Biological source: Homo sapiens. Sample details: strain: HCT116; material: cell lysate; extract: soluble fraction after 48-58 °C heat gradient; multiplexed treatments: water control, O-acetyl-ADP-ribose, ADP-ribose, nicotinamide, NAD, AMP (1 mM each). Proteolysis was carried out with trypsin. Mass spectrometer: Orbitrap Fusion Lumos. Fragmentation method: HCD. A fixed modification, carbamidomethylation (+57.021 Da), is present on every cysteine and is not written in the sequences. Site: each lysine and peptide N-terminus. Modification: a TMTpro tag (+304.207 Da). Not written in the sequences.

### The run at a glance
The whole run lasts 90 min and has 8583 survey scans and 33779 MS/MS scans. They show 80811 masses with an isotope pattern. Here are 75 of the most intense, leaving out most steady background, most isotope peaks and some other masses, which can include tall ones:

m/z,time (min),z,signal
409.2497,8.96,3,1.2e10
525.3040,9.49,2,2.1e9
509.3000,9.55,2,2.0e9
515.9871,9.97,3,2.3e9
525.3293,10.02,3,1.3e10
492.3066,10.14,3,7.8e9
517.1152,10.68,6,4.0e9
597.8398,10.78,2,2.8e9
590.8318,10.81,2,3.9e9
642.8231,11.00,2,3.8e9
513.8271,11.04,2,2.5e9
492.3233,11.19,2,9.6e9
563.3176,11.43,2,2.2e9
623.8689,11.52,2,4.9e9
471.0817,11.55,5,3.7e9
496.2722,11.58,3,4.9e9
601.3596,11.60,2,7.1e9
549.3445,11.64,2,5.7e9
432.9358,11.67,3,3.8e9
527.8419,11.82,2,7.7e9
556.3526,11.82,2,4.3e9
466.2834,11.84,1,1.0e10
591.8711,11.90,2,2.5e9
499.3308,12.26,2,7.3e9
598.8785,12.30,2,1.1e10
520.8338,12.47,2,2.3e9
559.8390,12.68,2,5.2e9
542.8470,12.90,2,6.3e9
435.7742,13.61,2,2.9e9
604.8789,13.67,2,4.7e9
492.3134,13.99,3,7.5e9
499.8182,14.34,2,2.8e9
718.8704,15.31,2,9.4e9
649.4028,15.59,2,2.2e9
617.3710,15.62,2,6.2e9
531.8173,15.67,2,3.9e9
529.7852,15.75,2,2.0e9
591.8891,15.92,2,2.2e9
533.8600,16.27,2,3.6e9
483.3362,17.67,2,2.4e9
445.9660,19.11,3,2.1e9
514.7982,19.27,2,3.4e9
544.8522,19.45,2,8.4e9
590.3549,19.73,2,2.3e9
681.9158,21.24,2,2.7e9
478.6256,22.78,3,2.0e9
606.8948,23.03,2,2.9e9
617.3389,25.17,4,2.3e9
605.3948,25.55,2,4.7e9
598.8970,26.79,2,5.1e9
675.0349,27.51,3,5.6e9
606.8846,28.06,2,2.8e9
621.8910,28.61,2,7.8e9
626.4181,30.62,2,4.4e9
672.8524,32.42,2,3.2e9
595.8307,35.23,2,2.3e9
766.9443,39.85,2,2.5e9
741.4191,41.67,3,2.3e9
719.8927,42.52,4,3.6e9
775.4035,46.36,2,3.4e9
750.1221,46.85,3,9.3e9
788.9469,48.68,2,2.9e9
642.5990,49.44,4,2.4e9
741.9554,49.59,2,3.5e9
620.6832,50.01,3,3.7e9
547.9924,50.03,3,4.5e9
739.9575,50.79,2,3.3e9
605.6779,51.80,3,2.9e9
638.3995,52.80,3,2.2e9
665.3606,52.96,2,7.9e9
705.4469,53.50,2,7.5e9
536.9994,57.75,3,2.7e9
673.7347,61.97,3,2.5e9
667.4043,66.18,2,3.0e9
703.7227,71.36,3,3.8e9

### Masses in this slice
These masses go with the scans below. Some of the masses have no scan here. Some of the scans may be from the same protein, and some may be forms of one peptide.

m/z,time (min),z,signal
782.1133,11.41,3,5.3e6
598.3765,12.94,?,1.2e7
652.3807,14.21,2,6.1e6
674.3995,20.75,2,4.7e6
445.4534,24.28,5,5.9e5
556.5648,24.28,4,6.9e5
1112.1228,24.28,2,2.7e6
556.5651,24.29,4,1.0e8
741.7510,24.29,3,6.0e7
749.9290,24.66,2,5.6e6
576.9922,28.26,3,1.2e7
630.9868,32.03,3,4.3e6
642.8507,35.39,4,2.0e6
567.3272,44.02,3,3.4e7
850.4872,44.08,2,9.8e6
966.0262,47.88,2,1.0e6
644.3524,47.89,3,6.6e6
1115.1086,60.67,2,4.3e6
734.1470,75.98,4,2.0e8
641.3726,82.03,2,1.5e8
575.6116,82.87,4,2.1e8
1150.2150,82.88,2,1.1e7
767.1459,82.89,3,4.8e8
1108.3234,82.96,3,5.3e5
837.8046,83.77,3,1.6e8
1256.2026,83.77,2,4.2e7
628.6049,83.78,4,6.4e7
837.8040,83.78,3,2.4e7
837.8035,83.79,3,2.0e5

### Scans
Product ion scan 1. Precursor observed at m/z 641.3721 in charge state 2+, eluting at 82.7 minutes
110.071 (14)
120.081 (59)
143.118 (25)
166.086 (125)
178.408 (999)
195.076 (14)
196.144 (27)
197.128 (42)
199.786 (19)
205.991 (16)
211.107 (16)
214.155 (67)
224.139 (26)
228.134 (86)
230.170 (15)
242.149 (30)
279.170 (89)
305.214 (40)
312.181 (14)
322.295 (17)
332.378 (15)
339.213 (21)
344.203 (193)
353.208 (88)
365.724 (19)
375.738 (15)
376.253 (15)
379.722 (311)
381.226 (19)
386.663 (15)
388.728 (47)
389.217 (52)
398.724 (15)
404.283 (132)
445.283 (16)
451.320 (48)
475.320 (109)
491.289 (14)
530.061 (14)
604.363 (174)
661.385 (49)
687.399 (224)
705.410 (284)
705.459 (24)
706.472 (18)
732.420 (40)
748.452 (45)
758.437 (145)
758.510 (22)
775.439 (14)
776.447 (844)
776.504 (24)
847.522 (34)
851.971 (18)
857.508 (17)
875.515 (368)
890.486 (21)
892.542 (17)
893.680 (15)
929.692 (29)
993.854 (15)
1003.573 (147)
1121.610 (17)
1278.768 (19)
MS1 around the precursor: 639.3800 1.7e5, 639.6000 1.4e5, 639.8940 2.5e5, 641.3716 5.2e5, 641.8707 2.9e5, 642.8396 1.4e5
Interpreted peaks: y1 166.086; y2 279.170; b1 404.283; b2 475.320; b3 604.363; b4 705.410; b5 776.447; b6 875.515; b7 1003.573; y3-18 389.217; b4-18 687.399; b5-18 758.437; b6-18 857.508; a5 748.452; a6 847.522; int(QL-28) 214.155; int(VQ) 228.134; int(QL) 242.149; F immonium 120.081; whole tag 305.214
Best candidate: VAETAVQLF
Confidence: confident
Source protein: Eukaryotic peptide chain release factor subunit 1 (ETF1, P62495)

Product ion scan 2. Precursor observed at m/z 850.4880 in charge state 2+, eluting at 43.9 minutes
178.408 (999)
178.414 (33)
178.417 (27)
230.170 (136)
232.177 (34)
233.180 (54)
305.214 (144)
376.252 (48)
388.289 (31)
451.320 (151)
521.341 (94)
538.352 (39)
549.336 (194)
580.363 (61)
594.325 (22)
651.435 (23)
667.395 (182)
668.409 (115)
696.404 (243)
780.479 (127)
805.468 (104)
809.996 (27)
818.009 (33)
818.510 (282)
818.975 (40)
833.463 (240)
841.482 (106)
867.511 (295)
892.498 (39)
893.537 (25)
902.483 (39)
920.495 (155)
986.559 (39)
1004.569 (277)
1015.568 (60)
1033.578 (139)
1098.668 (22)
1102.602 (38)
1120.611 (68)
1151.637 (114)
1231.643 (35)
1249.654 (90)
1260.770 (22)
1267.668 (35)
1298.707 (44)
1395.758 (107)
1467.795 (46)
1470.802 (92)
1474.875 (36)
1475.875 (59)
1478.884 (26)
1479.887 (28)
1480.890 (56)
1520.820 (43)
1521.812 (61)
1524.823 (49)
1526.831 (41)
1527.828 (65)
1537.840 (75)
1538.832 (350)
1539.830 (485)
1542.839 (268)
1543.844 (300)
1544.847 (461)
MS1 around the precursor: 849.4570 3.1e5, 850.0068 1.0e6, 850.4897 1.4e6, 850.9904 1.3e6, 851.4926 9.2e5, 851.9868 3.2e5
Interpreted peaks: y1 451.320; y2 580.363; y3 667.395; y4 780.479; y5 867.511; y6 1004.569; y7 1151.637; y8 1298.707; b2 549.336; b3 696.404; b4 833.463; b5 920.495; b6 1033.578; b7 1120.611; b8 1249.654; y6-18 986.559; b5-18 902.483; b6-18 1015.568; b7-18 1102.602; b8-18 1231.643; a2 521.341; a3 668.409; a4 805.468; a5 892.498; precursor-18(2+) 841.482; whole tag 305.214
Best candidate: PFFHSLSEK
Confidence: confident
Source protein: Thioredoxin (TXN, P10599)

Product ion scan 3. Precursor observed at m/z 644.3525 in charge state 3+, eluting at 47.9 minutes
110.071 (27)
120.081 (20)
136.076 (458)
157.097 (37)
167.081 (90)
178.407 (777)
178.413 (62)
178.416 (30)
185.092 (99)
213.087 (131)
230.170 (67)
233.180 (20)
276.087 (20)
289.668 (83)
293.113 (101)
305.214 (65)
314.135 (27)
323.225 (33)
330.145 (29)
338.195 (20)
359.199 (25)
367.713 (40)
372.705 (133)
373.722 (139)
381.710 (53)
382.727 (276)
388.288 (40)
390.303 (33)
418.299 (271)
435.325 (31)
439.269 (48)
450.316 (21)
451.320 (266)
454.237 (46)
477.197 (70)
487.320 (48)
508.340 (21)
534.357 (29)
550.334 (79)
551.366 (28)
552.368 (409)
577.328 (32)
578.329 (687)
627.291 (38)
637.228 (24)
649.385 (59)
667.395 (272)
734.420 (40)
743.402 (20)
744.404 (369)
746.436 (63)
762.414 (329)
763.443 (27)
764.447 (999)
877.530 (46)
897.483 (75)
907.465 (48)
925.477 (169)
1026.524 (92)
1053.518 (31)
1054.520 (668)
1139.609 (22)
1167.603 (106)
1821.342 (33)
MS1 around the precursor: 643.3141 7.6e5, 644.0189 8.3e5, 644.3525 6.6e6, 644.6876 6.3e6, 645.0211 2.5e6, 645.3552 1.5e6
Interpreted peaks: y1 451.320; y2 552.368; y3 667.395; y4 764.447; y4(2+) 382.727; y5 877.530; y5(2+) 439.269; b1 418.299; b2 578.329; b4 762.414; b5 925.477; b6 1054.520; b7 1167.603; y2-18 534.357; y3-18 649.385; y4-18 746.436; y4-18(2+) 373.722; b4-18 744.404; b5-18 907.465; a1 390.303; a2 550.334; a4 734.420; a5 897.483; a6 1026.524; a7 1139.609; int(PS-28) 157.097; int(PS-18) 167.081; int(PS) 185.092; int(PD) 213.087; int(YE) 293.113; int(PDT) 314.135; int(PSYE) 477.197; Y immonium 136.076; whole tag 305.214
Best candidate: LCPSYELPDTK
Confidence: confident
Source protein: Kinetochore protein NDC80 homolog (NDC80, O14777)

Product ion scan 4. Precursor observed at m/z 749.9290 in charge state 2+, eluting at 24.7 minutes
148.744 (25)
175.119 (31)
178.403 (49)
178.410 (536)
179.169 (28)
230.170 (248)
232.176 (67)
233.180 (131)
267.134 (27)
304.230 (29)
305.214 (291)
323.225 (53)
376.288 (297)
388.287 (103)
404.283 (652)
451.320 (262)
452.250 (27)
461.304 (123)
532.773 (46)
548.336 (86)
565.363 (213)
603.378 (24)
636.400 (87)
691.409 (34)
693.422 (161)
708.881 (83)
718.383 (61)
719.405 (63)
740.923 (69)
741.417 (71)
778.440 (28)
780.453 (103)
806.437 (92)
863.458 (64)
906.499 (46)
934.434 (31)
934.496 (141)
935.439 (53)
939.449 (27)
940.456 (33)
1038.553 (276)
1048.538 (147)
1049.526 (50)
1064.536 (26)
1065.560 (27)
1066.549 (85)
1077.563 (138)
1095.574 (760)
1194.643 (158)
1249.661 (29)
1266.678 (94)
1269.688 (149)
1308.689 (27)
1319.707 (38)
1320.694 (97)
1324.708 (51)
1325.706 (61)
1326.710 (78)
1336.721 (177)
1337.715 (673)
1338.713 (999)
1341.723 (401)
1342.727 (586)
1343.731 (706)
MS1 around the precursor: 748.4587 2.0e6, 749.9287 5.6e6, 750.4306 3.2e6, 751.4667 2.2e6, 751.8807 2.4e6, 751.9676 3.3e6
Interpreted peaks: y1 451.320; y2 565.363; y3 636.400; y4 693.422; y5 780.453; y7 1038.553; y8 1095.574; b1 404.283; b2 461.304; b4 719.405; b5 806.437; b6 863.458; b7 934.496; b8 1048.538; y2-17 548.336; y8-18 1077.563; a1 376.288; a4 691.409; a5 778.440; a7 906.499; precursor-18(2+) 740.923; precursor-17(2+) 741.417; whole tag 305.214
Best candidate: VGE(-h2o)FSGANK
Confidence: probable
Source protein: Thioredoxin (TXN, P10599)

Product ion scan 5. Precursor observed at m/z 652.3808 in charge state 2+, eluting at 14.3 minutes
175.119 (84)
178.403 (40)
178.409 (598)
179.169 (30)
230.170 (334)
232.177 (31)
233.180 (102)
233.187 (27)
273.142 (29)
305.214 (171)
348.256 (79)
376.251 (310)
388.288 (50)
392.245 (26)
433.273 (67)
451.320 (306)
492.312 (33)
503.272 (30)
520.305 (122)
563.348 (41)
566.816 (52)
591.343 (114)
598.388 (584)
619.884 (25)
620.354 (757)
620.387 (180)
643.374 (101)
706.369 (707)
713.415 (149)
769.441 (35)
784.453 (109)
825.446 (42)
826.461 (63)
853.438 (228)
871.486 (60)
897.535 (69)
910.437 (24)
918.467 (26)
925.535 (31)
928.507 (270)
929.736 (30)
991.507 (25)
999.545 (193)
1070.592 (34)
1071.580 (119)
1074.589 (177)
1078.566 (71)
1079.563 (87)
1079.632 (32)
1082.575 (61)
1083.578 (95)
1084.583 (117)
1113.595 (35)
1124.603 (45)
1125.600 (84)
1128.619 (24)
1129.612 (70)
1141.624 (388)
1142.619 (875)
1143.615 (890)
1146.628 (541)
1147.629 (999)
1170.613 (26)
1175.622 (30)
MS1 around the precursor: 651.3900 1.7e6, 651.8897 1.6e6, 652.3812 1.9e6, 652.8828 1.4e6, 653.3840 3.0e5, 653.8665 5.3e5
Interpreted peaks: y1 451.320; y2 598.388; y3 713.415; y4 784.453; y5 871.486; y6 928.507; b1 376.251; b2 433.273; b3 520.305; b4 591.343; b5 706.369; b6 853.438; a1 348.256; a3 492.312; a4 563.348; a6 825.446; precursor-18(2+) 643.374; whole tag 305.214
Best candidate: AGSADFK
Confidence: confident
Source protein: Eukaryotic peptide chain release factor subunit 1 (ETF1, P62495)

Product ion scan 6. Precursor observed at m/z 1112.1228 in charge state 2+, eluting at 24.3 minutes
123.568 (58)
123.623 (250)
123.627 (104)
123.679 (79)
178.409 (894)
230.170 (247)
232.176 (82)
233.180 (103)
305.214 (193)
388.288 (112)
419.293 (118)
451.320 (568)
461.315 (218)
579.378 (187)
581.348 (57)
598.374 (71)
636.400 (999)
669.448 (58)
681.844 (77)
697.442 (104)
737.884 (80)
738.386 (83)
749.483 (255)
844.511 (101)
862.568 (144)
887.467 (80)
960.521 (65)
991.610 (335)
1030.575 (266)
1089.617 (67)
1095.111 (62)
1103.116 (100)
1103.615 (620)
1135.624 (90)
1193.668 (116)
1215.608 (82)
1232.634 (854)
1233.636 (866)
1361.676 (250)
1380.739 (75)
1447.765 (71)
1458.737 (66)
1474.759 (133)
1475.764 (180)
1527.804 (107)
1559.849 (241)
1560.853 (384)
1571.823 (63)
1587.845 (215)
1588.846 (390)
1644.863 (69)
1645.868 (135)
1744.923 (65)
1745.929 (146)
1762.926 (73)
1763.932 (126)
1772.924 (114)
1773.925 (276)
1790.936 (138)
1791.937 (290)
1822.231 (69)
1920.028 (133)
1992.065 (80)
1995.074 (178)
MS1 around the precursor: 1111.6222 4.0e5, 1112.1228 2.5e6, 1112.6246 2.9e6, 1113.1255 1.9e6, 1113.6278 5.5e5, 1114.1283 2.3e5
Interpreted peaks: y1 451.320; y2 579.378; y3 636.400; y4 749.483; y5 862.568; y6 991.610; y8 1193.668; y13 1762.926; b1 461.315; b2 598.374; b3 697.442; b4 844.511; b6 1030.575; b8 1232.634; b9 1361.676; b10 1474.759; b10(2+) 737.884; b11 1587.845; b12 1644.863; b13 1772.924; y7-17 1089.617; y13-18 1744.923; b2-17 581.348; b8-17 1215.608; a3 669.448; a11 1559.849; precursor-18(2+) 1103.116; precursor-17(2+) 1103.615; whole tag 305.214; b10(2+) iso1 738.386; b8 iso1 1233.636; b10 iso1 1475.764; a11 iso1 1560.853; b11 iso1 1588.846; b12 iso1 1645.868; y13 iso1 1763.932
Best candidate: RHVFGESDELIGQK
Confidence: confident
Source protein: Triosephosphate isomerase (TPI1, P60174)

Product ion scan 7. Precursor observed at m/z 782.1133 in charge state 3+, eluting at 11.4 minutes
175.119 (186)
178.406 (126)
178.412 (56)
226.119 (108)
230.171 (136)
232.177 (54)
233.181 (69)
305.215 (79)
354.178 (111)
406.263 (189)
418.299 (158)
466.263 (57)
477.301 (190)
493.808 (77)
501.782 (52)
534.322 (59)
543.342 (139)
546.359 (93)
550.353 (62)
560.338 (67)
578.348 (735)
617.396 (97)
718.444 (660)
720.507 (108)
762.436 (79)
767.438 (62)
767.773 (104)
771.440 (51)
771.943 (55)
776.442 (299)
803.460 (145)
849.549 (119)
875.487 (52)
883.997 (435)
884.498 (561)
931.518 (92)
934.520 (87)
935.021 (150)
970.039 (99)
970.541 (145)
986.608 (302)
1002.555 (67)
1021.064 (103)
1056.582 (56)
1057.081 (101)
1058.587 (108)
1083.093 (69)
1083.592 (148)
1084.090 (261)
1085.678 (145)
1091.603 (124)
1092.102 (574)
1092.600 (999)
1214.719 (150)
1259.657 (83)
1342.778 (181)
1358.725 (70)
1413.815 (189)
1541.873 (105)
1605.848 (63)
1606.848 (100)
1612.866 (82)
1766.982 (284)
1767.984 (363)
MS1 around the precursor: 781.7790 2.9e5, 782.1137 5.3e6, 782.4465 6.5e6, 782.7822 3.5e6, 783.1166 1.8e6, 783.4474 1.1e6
Interpreted peaks: y1 175.119; y3 720.507; y4 849.549; y5 986.608; y5(2+) 493.808; y6 1085.678; y6(2+) 543.342; y7 1214.719; y8 1342.778; y9 1413.815; y10 1541.873; y10(2+) 771.440; y12 1766.982; y12(2+) 883.997; y13(2+) 934.520; y14(2+) 970.039; b1 406.263; b2 477.301; b3 578.348; b5 803.460; b6 931.518; b7 1002.555; b9 1259.657; b10 1358.725; y10-18(2+) 762.436; y12-17(2+) 875.487; b3-18 560.338; a3 550.353; precursor-17(3+) 776.442; int(PQ) 226.119; int(PQQ) 354.178; whole tag 305.215; y10(2+) iso1 771.943; y12(2+) iso1 884.498; y13(2+) iso1 935.021; y14(2+) iso1 970.541; y12 iso1 1767.984
Best candidate: TATPQQAQEVHEKLR
Confidence: confident
Source protein: Triosephosphate isomerase (TPI1, P60174)

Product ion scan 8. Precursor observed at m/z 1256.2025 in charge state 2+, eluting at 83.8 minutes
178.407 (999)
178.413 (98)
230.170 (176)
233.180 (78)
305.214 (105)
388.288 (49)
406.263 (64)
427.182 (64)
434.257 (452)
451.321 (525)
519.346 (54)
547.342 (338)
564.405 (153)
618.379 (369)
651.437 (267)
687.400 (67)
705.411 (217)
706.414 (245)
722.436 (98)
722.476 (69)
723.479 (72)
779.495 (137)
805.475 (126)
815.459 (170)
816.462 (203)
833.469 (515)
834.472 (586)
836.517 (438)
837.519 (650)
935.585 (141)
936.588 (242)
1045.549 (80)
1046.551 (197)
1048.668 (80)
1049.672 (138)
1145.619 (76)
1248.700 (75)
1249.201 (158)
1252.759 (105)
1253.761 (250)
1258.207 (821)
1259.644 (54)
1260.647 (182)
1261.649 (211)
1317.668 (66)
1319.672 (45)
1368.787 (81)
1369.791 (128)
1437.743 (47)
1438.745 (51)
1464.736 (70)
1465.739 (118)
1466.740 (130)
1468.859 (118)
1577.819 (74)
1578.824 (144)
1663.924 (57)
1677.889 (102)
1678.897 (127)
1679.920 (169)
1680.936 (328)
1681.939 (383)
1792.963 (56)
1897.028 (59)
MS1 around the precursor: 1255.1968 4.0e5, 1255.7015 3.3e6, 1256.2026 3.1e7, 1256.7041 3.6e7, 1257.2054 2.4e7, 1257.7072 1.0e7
Interpreted peaks: y1 451.321; y2 564.405; y3 651.437; y4 722.476; y5 779.495; y6 836.517; y7 935.585; y8 1048.668; y10 1252.759; b1 434.257; b2 547.342; b3 618.379; b4 705.411; b5 833.469; b7 1045.549; b9 1259.644; b4-18 687.400; b5-18 815.459; a1 406.263; a2 519.346; a5 805.475; int(PDVD) 427.182; whole tag 305.214
Best candidate: ELASQPDVDGFLVGGASLK
Confidence: confident
Source protein: Triosephosphate isomerase (TPI1, P60174)

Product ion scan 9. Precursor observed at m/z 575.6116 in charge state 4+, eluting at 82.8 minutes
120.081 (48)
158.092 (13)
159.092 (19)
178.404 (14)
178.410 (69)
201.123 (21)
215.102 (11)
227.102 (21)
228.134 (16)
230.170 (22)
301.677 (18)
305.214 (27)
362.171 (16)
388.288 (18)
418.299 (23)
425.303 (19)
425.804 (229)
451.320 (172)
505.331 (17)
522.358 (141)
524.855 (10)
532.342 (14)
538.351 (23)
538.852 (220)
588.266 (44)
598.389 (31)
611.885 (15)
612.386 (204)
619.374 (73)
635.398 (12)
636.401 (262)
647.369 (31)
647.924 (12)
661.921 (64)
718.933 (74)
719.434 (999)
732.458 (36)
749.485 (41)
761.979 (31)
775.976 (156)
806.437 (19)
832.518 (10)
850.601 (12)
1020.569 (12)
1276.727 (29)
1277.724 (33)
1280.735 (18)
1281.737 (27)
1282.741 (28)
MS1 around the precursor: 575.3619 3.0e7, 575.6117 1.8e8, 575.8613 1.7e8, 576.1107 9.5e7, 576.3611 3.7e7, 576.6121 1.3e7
Interpreted peaks: y1 451.320; y2 522.358; y3 636.401; y4 749.485; b1 418.299; b2 850.601; b2(2+) 425.804; b4(2+) 538.852; b5(2+) 612.386; b6(2+) 661.921; b7(2+) 719.434; b8(2+) 775.976; b9(2+) 832.518; y2-17 505.331; y3-17 619.374; y4-17 732.458; int(VD) 215.102; int(PE) 227.102; int(IN) 228.134; int(FVD) 362.171; int(PEFVD) 588.266; F immonium 120.081; whole tag 305.214
Best candidate: LKPEFVDIINAK
Confidence: confident
Source protein: Triosephosphate isomerase (TPI1, P60174)

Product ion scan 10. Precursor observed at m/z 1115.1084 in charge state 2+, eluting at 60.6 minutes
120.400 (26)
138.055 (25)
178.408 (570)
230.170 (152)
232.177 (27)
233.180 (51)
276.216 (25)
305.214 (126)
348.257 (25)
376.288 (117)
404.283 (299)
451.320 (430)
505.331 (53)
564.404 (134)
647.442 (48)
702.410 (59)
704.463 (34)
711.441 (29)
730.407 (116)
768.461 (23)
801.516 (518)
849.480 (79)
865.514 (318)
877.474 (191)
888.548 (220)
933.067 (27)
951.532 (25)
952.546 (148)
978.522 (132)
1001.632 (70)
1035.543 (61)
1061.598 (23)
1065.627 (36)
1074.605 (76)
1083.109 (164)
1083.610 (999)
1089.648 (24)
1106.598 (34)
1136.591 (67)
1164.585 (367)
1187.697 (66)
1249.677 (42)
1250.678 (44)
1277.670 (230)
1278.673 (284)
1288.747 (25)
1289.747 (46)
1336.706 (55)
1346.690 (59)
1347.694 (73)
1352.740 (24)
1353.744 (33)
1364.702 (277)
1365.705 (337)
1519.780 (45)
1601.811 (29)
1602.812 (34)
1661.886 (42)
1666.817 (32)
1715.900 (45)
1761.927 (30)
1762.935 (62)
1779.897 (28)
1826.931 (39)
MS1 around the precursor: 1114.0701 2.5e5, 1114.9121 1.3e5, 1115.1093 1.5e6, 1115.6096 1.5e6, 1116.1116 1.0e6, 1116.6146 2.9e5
Interpreted peaks: y1 451.320; y2 564.404; y3 711.441; y4 768.461; y5 865.514; y6 952.546; y7 1065.627; y10 1352.740; b1 404.283; b2 505.331; b5 730.407; b6 877.474; b7 978.522; b8 1035.543; b9 1164.585; b10 1277.670; b11 1364.702; y3-64 647.442; y4-64 704.463; y5-64 801.516; y6-64 888.548; y7-64 1001.632; y9-64 1187.697; y10-64 1288.747; y15-64 1761.927; b11-18 1346.690; b14-64 1601.811; a1 376.288; a5 702.410; a6 849.480; a9 1136.591; a10 1249.677; a11 1336.706; precursor-64(2+) 1083.109; precursor-17(2+) 1106.598; whole tag 305.214; a10 iso1 1250.678; b10 iso1 1278.673; b11-18 iso1 1347.694; y10 iso1 1353.744; b11 iso1 1365.705; b14-64 iso1 1602.812; y15-64 iso1 1762.935
Best candidate: VTN(-nh3)GAFTGEISPGM(ox)IK
Confidence: likely
Source protein: Triosephosphate isomerase (TPI1, P60174), if the peptide is right

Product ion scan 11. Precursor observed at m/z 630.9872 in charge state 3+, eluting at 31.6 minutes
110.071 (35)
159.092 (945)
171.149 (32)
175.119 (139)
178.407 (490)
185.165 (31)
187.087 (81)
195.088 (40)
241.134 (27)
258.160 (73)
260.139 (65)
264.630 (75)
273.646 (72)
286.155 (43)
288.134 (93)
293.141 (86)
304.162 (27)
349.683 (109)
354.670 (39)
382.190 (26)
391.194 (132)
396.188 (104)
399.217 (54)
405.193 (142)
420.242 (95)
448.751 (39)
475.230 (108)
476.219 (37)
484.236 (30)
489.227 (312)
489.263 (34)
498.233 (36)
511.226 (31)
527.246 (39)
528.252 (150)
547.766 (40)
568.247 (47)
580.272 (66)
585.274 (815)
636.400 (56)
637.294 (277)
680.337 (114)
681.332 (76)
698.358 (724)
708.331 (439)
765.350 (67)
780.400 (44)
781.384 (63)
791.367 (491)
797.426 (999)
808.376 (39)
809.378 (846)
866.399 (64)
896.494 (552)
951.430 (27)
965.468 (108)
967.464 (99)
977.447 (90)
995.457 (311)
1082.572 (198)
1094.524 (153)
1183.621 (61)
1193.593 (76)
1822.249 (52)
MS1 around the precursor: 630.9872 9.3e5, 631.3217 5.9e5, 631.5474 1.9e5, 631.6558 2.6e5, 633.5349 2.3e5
Interpreted peaks: y1 175.119; y2 304.162; y3 391.194; y4 528.252; y4(2+) 264.630; y5 585.274; y5(2+) 293.141; y6 698.358; y6(2+) 349.683; y7 797.426; y7(2+) 399.217; y8 896.494; y8(2+) 448.751; y9 1082.572; y10 1183.621; b1 420.242; b2 580.272; b3 637.294; b4 708.331; b5 809.378; b6 995.457; b7 1094.524; b8 1193.593; y4-17 511.226; y5-17 568.247; y6-17 681.332; y7-17 780.400; b5-18 791.367; b6-18 977.447; a4 680.337; a5 781.384; a6 967.464; int(GH) 195.088; int(WV-28) 258.160; int(TW-28) 260.139; int(WV) 286.155; int(TW) 288.134; H immonium 110.071; W immonium 159.092
Best candidate: DCGATWVVLGHSER
Confidence: confident
Source protein: Triosephosphate isomerase (TPI1, P60174)

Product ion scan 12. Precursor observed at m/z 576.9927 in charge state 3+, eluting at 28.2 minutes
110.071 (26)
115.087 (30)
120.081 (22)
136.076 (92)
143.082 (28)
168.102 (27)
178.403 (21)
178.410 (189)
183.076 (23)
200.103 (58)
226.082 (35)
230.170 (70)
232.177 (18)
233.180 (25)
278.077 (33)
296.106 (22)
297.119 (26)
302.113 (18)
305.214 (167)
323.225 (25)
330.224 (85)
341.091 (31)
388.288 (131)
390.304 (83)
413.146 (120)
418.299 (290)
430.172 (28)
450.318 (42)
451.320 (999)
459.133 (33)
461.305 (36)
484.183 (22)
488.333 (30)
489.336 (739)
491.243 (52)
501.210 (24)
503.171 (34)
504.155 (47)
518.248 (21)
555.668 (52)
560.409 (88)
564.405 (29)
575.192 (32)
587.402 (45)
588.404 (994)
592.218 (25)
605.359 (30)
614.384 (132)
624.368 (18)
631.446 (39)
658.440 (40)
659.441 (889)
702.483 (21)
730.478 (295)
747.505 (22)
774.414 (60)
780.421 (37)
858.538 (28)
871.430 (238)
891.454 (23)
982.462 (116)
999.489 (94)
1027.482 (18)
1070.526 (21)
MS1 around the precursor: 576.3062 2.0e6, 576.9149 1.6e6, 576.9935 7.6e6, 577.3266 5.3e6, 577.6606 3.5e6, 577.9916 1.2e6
Interpreted peaks: y1 451.320; y2 614.384; y3 774.414; y4 871.430; y5 999.489; y6 1070.526; b1 418.299; b2 489.336; b3 588.404; b4 659.441; b5 730.478; b6 858.538; y5-17 982.462; a1 390.304; a3 560.409; a4 631.446; a5 702.483; int(AA-28) 115.087; int(AA) 143.082; int(AQ) 200.103; int(QN(-nh3)) 226.082; int(AQN(-nh3)) 297.119; Y immonium 136.076; whole tag 305.214
Best candidate: IAVAAQN(-nh3)CYK
Confidence: probable
Source protein: Triosephosphate isomerase (TPI1, P60174)

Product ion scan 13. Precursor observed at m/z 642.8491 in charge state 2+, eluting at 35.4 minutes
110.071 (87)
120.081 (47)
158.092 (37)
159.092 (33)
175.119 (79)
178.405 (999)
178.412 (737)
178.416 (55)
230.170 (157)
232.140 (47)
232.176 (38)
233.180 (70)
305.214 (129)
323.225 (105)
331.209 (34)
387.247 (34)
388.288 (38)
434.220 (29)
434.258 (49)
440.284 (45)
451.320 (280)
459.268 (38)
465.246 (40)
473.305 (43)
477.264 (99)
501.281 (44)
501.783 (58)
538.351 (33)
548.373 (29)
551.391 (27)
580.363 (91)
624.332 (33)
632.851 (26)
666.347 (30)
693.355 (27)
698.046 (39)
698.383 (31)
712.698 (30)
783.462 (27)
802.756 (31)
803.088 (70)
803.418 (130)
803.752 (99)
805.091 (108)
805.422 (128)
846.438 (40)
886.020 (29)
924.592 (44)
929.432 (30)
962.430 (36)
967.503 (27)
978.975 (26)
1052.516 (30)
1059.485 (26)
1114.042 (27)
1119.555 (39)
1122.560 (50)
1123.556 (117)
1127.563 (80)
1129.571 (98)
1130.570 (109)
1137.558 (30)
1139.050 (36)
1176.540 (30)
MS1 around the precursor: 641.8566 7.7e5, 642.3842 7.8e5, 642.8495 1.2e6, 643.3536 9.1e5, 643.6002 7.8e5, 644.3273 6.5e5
Interpreted peaks: none
Best candidate: not identified

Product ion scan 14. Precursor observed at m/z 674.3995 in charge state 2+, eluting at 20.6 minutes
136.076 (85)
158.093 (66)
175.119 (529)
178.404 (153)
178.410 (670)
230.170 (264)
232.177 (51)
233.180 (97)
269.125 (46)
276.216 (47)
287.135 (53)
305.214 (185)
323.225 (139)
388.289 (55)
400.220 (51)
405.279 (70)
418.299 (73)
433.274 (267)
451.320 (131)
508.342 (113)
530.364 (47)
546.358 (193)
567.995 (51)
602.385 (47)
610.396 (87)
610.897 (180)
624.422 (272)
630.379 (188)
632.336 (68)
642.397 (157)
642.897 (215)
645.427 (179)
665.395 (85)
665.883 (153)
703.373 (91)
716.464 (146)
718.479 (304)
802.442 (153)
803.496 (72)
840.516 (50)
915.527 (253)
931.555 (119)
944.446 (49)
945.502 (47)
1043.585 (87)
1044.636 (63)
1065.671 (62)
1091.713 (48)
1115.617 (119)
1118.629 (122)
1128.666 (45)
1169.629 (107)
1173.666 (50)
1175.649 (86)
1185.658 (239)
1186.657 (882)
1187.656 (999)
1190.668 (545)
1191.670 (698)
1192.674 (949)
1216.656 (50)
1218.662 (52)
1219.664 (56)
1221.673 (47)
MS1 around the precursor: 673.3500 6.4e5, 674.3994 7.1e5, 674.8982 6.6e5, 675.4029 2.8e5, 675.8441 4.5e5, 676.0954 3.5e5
Interpreted peaks: y1 175.119; y5 632.336; y6 703.373; y7 802.442; y8 915.527; b1 433.274; b2 546.358; b3 645.427; b4 716.464; b5 803.496; b6 931.555; b7 1044.636; y1-17 158.093; y2-17 287.135; y3-17 400.220; a1 405.279; precursor-18(2+) 665.395; precursor-17(2+) 665.883; whole tag 305.214
Best candidate: QIVASQLER
Confidence: confident
Source protein: Catenin delta-2 (CTNND2, Q9UQB3) (or a close relative)

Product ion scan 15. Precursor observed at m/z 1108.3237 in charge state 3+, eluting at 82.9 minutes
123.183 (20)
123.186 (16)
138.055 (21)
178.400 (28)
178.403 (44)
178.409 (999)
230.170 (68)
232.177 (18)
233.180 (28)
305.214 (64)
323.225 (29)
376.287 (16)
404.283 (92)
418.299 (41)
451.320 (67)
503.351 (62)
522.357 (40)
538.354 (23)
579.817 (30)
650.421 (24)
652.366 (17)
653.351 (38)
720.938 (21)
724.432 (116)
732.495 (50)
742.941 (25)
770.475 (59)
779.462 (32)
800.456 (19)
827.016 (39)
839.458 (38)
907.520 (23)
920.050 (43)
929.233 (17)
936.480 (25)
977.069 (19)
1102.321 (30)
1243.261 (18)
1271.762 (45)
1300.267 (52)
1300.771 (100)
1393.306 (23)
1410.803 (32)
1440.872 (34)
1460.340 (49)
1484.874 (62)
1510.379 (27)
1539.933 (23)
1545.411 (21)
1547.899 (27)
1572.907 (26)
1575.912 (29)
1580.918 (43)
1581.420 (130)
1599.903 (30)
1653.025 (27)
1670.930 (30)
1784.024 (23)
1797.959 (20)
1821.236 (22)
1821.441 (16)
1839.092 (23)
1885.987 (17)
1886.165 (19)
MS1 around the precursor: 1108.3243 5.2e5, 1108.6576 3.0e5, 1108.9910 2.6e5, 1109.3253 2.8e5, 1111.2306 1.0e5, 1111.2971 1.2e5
Interpreted peaks: y1 451.320; y2 538.354; y3 724.432; y4 839.458; y5 1271.762; y7 1484.874; y7(2+) 742.941; y8 1599.903; y8(2+) 800.456; y9 1670.930; y10 1784.024; y16(2+) 1410.803; y17(2+) 1460.340; b1 404.283; b2 503.351; b3 650.421; b4 779.462; b5 907.520; b7 1440.872; b7(2+) 720.938; b8 1539.933; b8(2+) 770.475; b9 1653.025; b9(2+) 827.016; b11 1839.092; b11(2+) 920.050; b12(2+) 977.069; b15(2+) 1300.267; b16(2+) 1393.306; a1 376.287; precursor-18(3+) 1102.321; whole tag 305.214; b15(2+) iso1 1300.771
Best candidate: VVFEQTKVIADNVKDWSK
Confidence: confident
Source protein: Triosephosphate isomerase (TPI1, P60174)

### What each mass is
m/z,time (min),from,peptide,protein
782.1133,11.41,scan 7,TATPQQAQEVHEKLR,TPI1
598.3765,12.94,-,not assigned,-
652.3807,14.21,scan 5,AGSADFK,ETF1
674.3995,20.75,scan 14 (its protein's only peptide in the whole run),QIVASQLER,CTNND2 (or a close relative) (rests on one peptide)
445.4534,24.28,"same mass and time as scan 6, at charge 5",RHVFGESDELIGQK,TPI1
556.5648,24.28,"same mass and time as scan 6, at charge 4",RHVFGESDELIGQK,TPI1
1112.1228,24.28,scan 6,RHVFGESDELIGQK,TPI1
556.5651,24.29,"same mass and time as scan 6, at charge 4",RHVFGESDELIGQK,TPI1
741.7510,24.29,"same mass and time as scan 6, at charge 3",RHVFGESDELIGQK,TPI1
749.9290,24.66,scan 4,VGE(-h2o)FSGANK,TXN
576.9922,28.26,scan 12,IAVAAQN(-nh3)CYK,TPI1
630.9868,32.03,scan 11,DCGATWVVLGHSER,TPI1
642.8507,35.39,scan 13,not assigned,-
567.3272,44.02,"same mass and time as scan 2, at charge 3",PFFHSLSEK,TXN
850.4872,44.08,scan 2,PFFHSLSEK,TXN
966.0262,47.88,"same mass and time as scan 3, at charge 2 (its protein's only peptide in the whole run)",LCPSYELPDTK,NDC80 (rests on one peptide)
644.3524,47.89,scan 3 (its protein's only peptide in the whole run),LCPSYELPDTK,NDC80 (rests on one peptide)
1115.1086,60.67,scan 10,VTN(-nh3)GAFTGEISPGM(ox)IK (uncertain),"TPI1, if the peptide is right"
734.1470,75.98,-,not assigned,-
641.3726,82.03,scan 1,VAETAVQLF,ETF1
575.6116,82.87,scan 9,LKPEFVDIINAK,TPI1
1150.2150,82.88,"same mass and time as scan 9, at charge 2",LKPEFVDIINAK,TPI1
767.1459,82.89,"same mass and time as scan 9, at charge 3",LKPEFVDIINAK,TPI1
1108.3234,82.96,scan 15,VVFEQTKVIADNVKDWSK,TPI1
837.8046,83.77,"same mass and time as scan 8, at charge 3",ELASQPDVDGFLVGGASLK,TPI1
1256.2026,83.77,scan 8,ELASQPDVDGFLVGGASLK,TPI1
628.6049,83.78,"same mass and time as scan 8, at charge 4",ELASQPDVDGFLVGGASLK,TPI1
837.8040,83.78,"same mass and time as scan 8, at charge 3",ELASQPDVDGFLVGGASLK,TPI1
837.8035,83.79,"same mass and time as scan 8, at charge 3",ELASQPDVDGFLVGGASLK,TPI1

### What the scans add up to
- Scans 1 and 5: 2 peptides of Eukaryotic peptide chain release factor subunit 1 (ETF1, P62495). These scans cover residues 205-213 and 227-233 of its 437 residues.
- Scans 2 and 4: 2 peptides of Thioredoxin (TXN, P10599). These scans cover residues 40-48 and 86-94 of its 105 residues.
- Scans 6, 7, 8, 9, 11, 12 and 15: 7 peptides of Triosephosphate isomerase (TPI1, P60174). These scans cover residues 60-69, 86-113, 143-160, 176-190 and 220-248 of its 249 residues. Scan 10 may belong here too.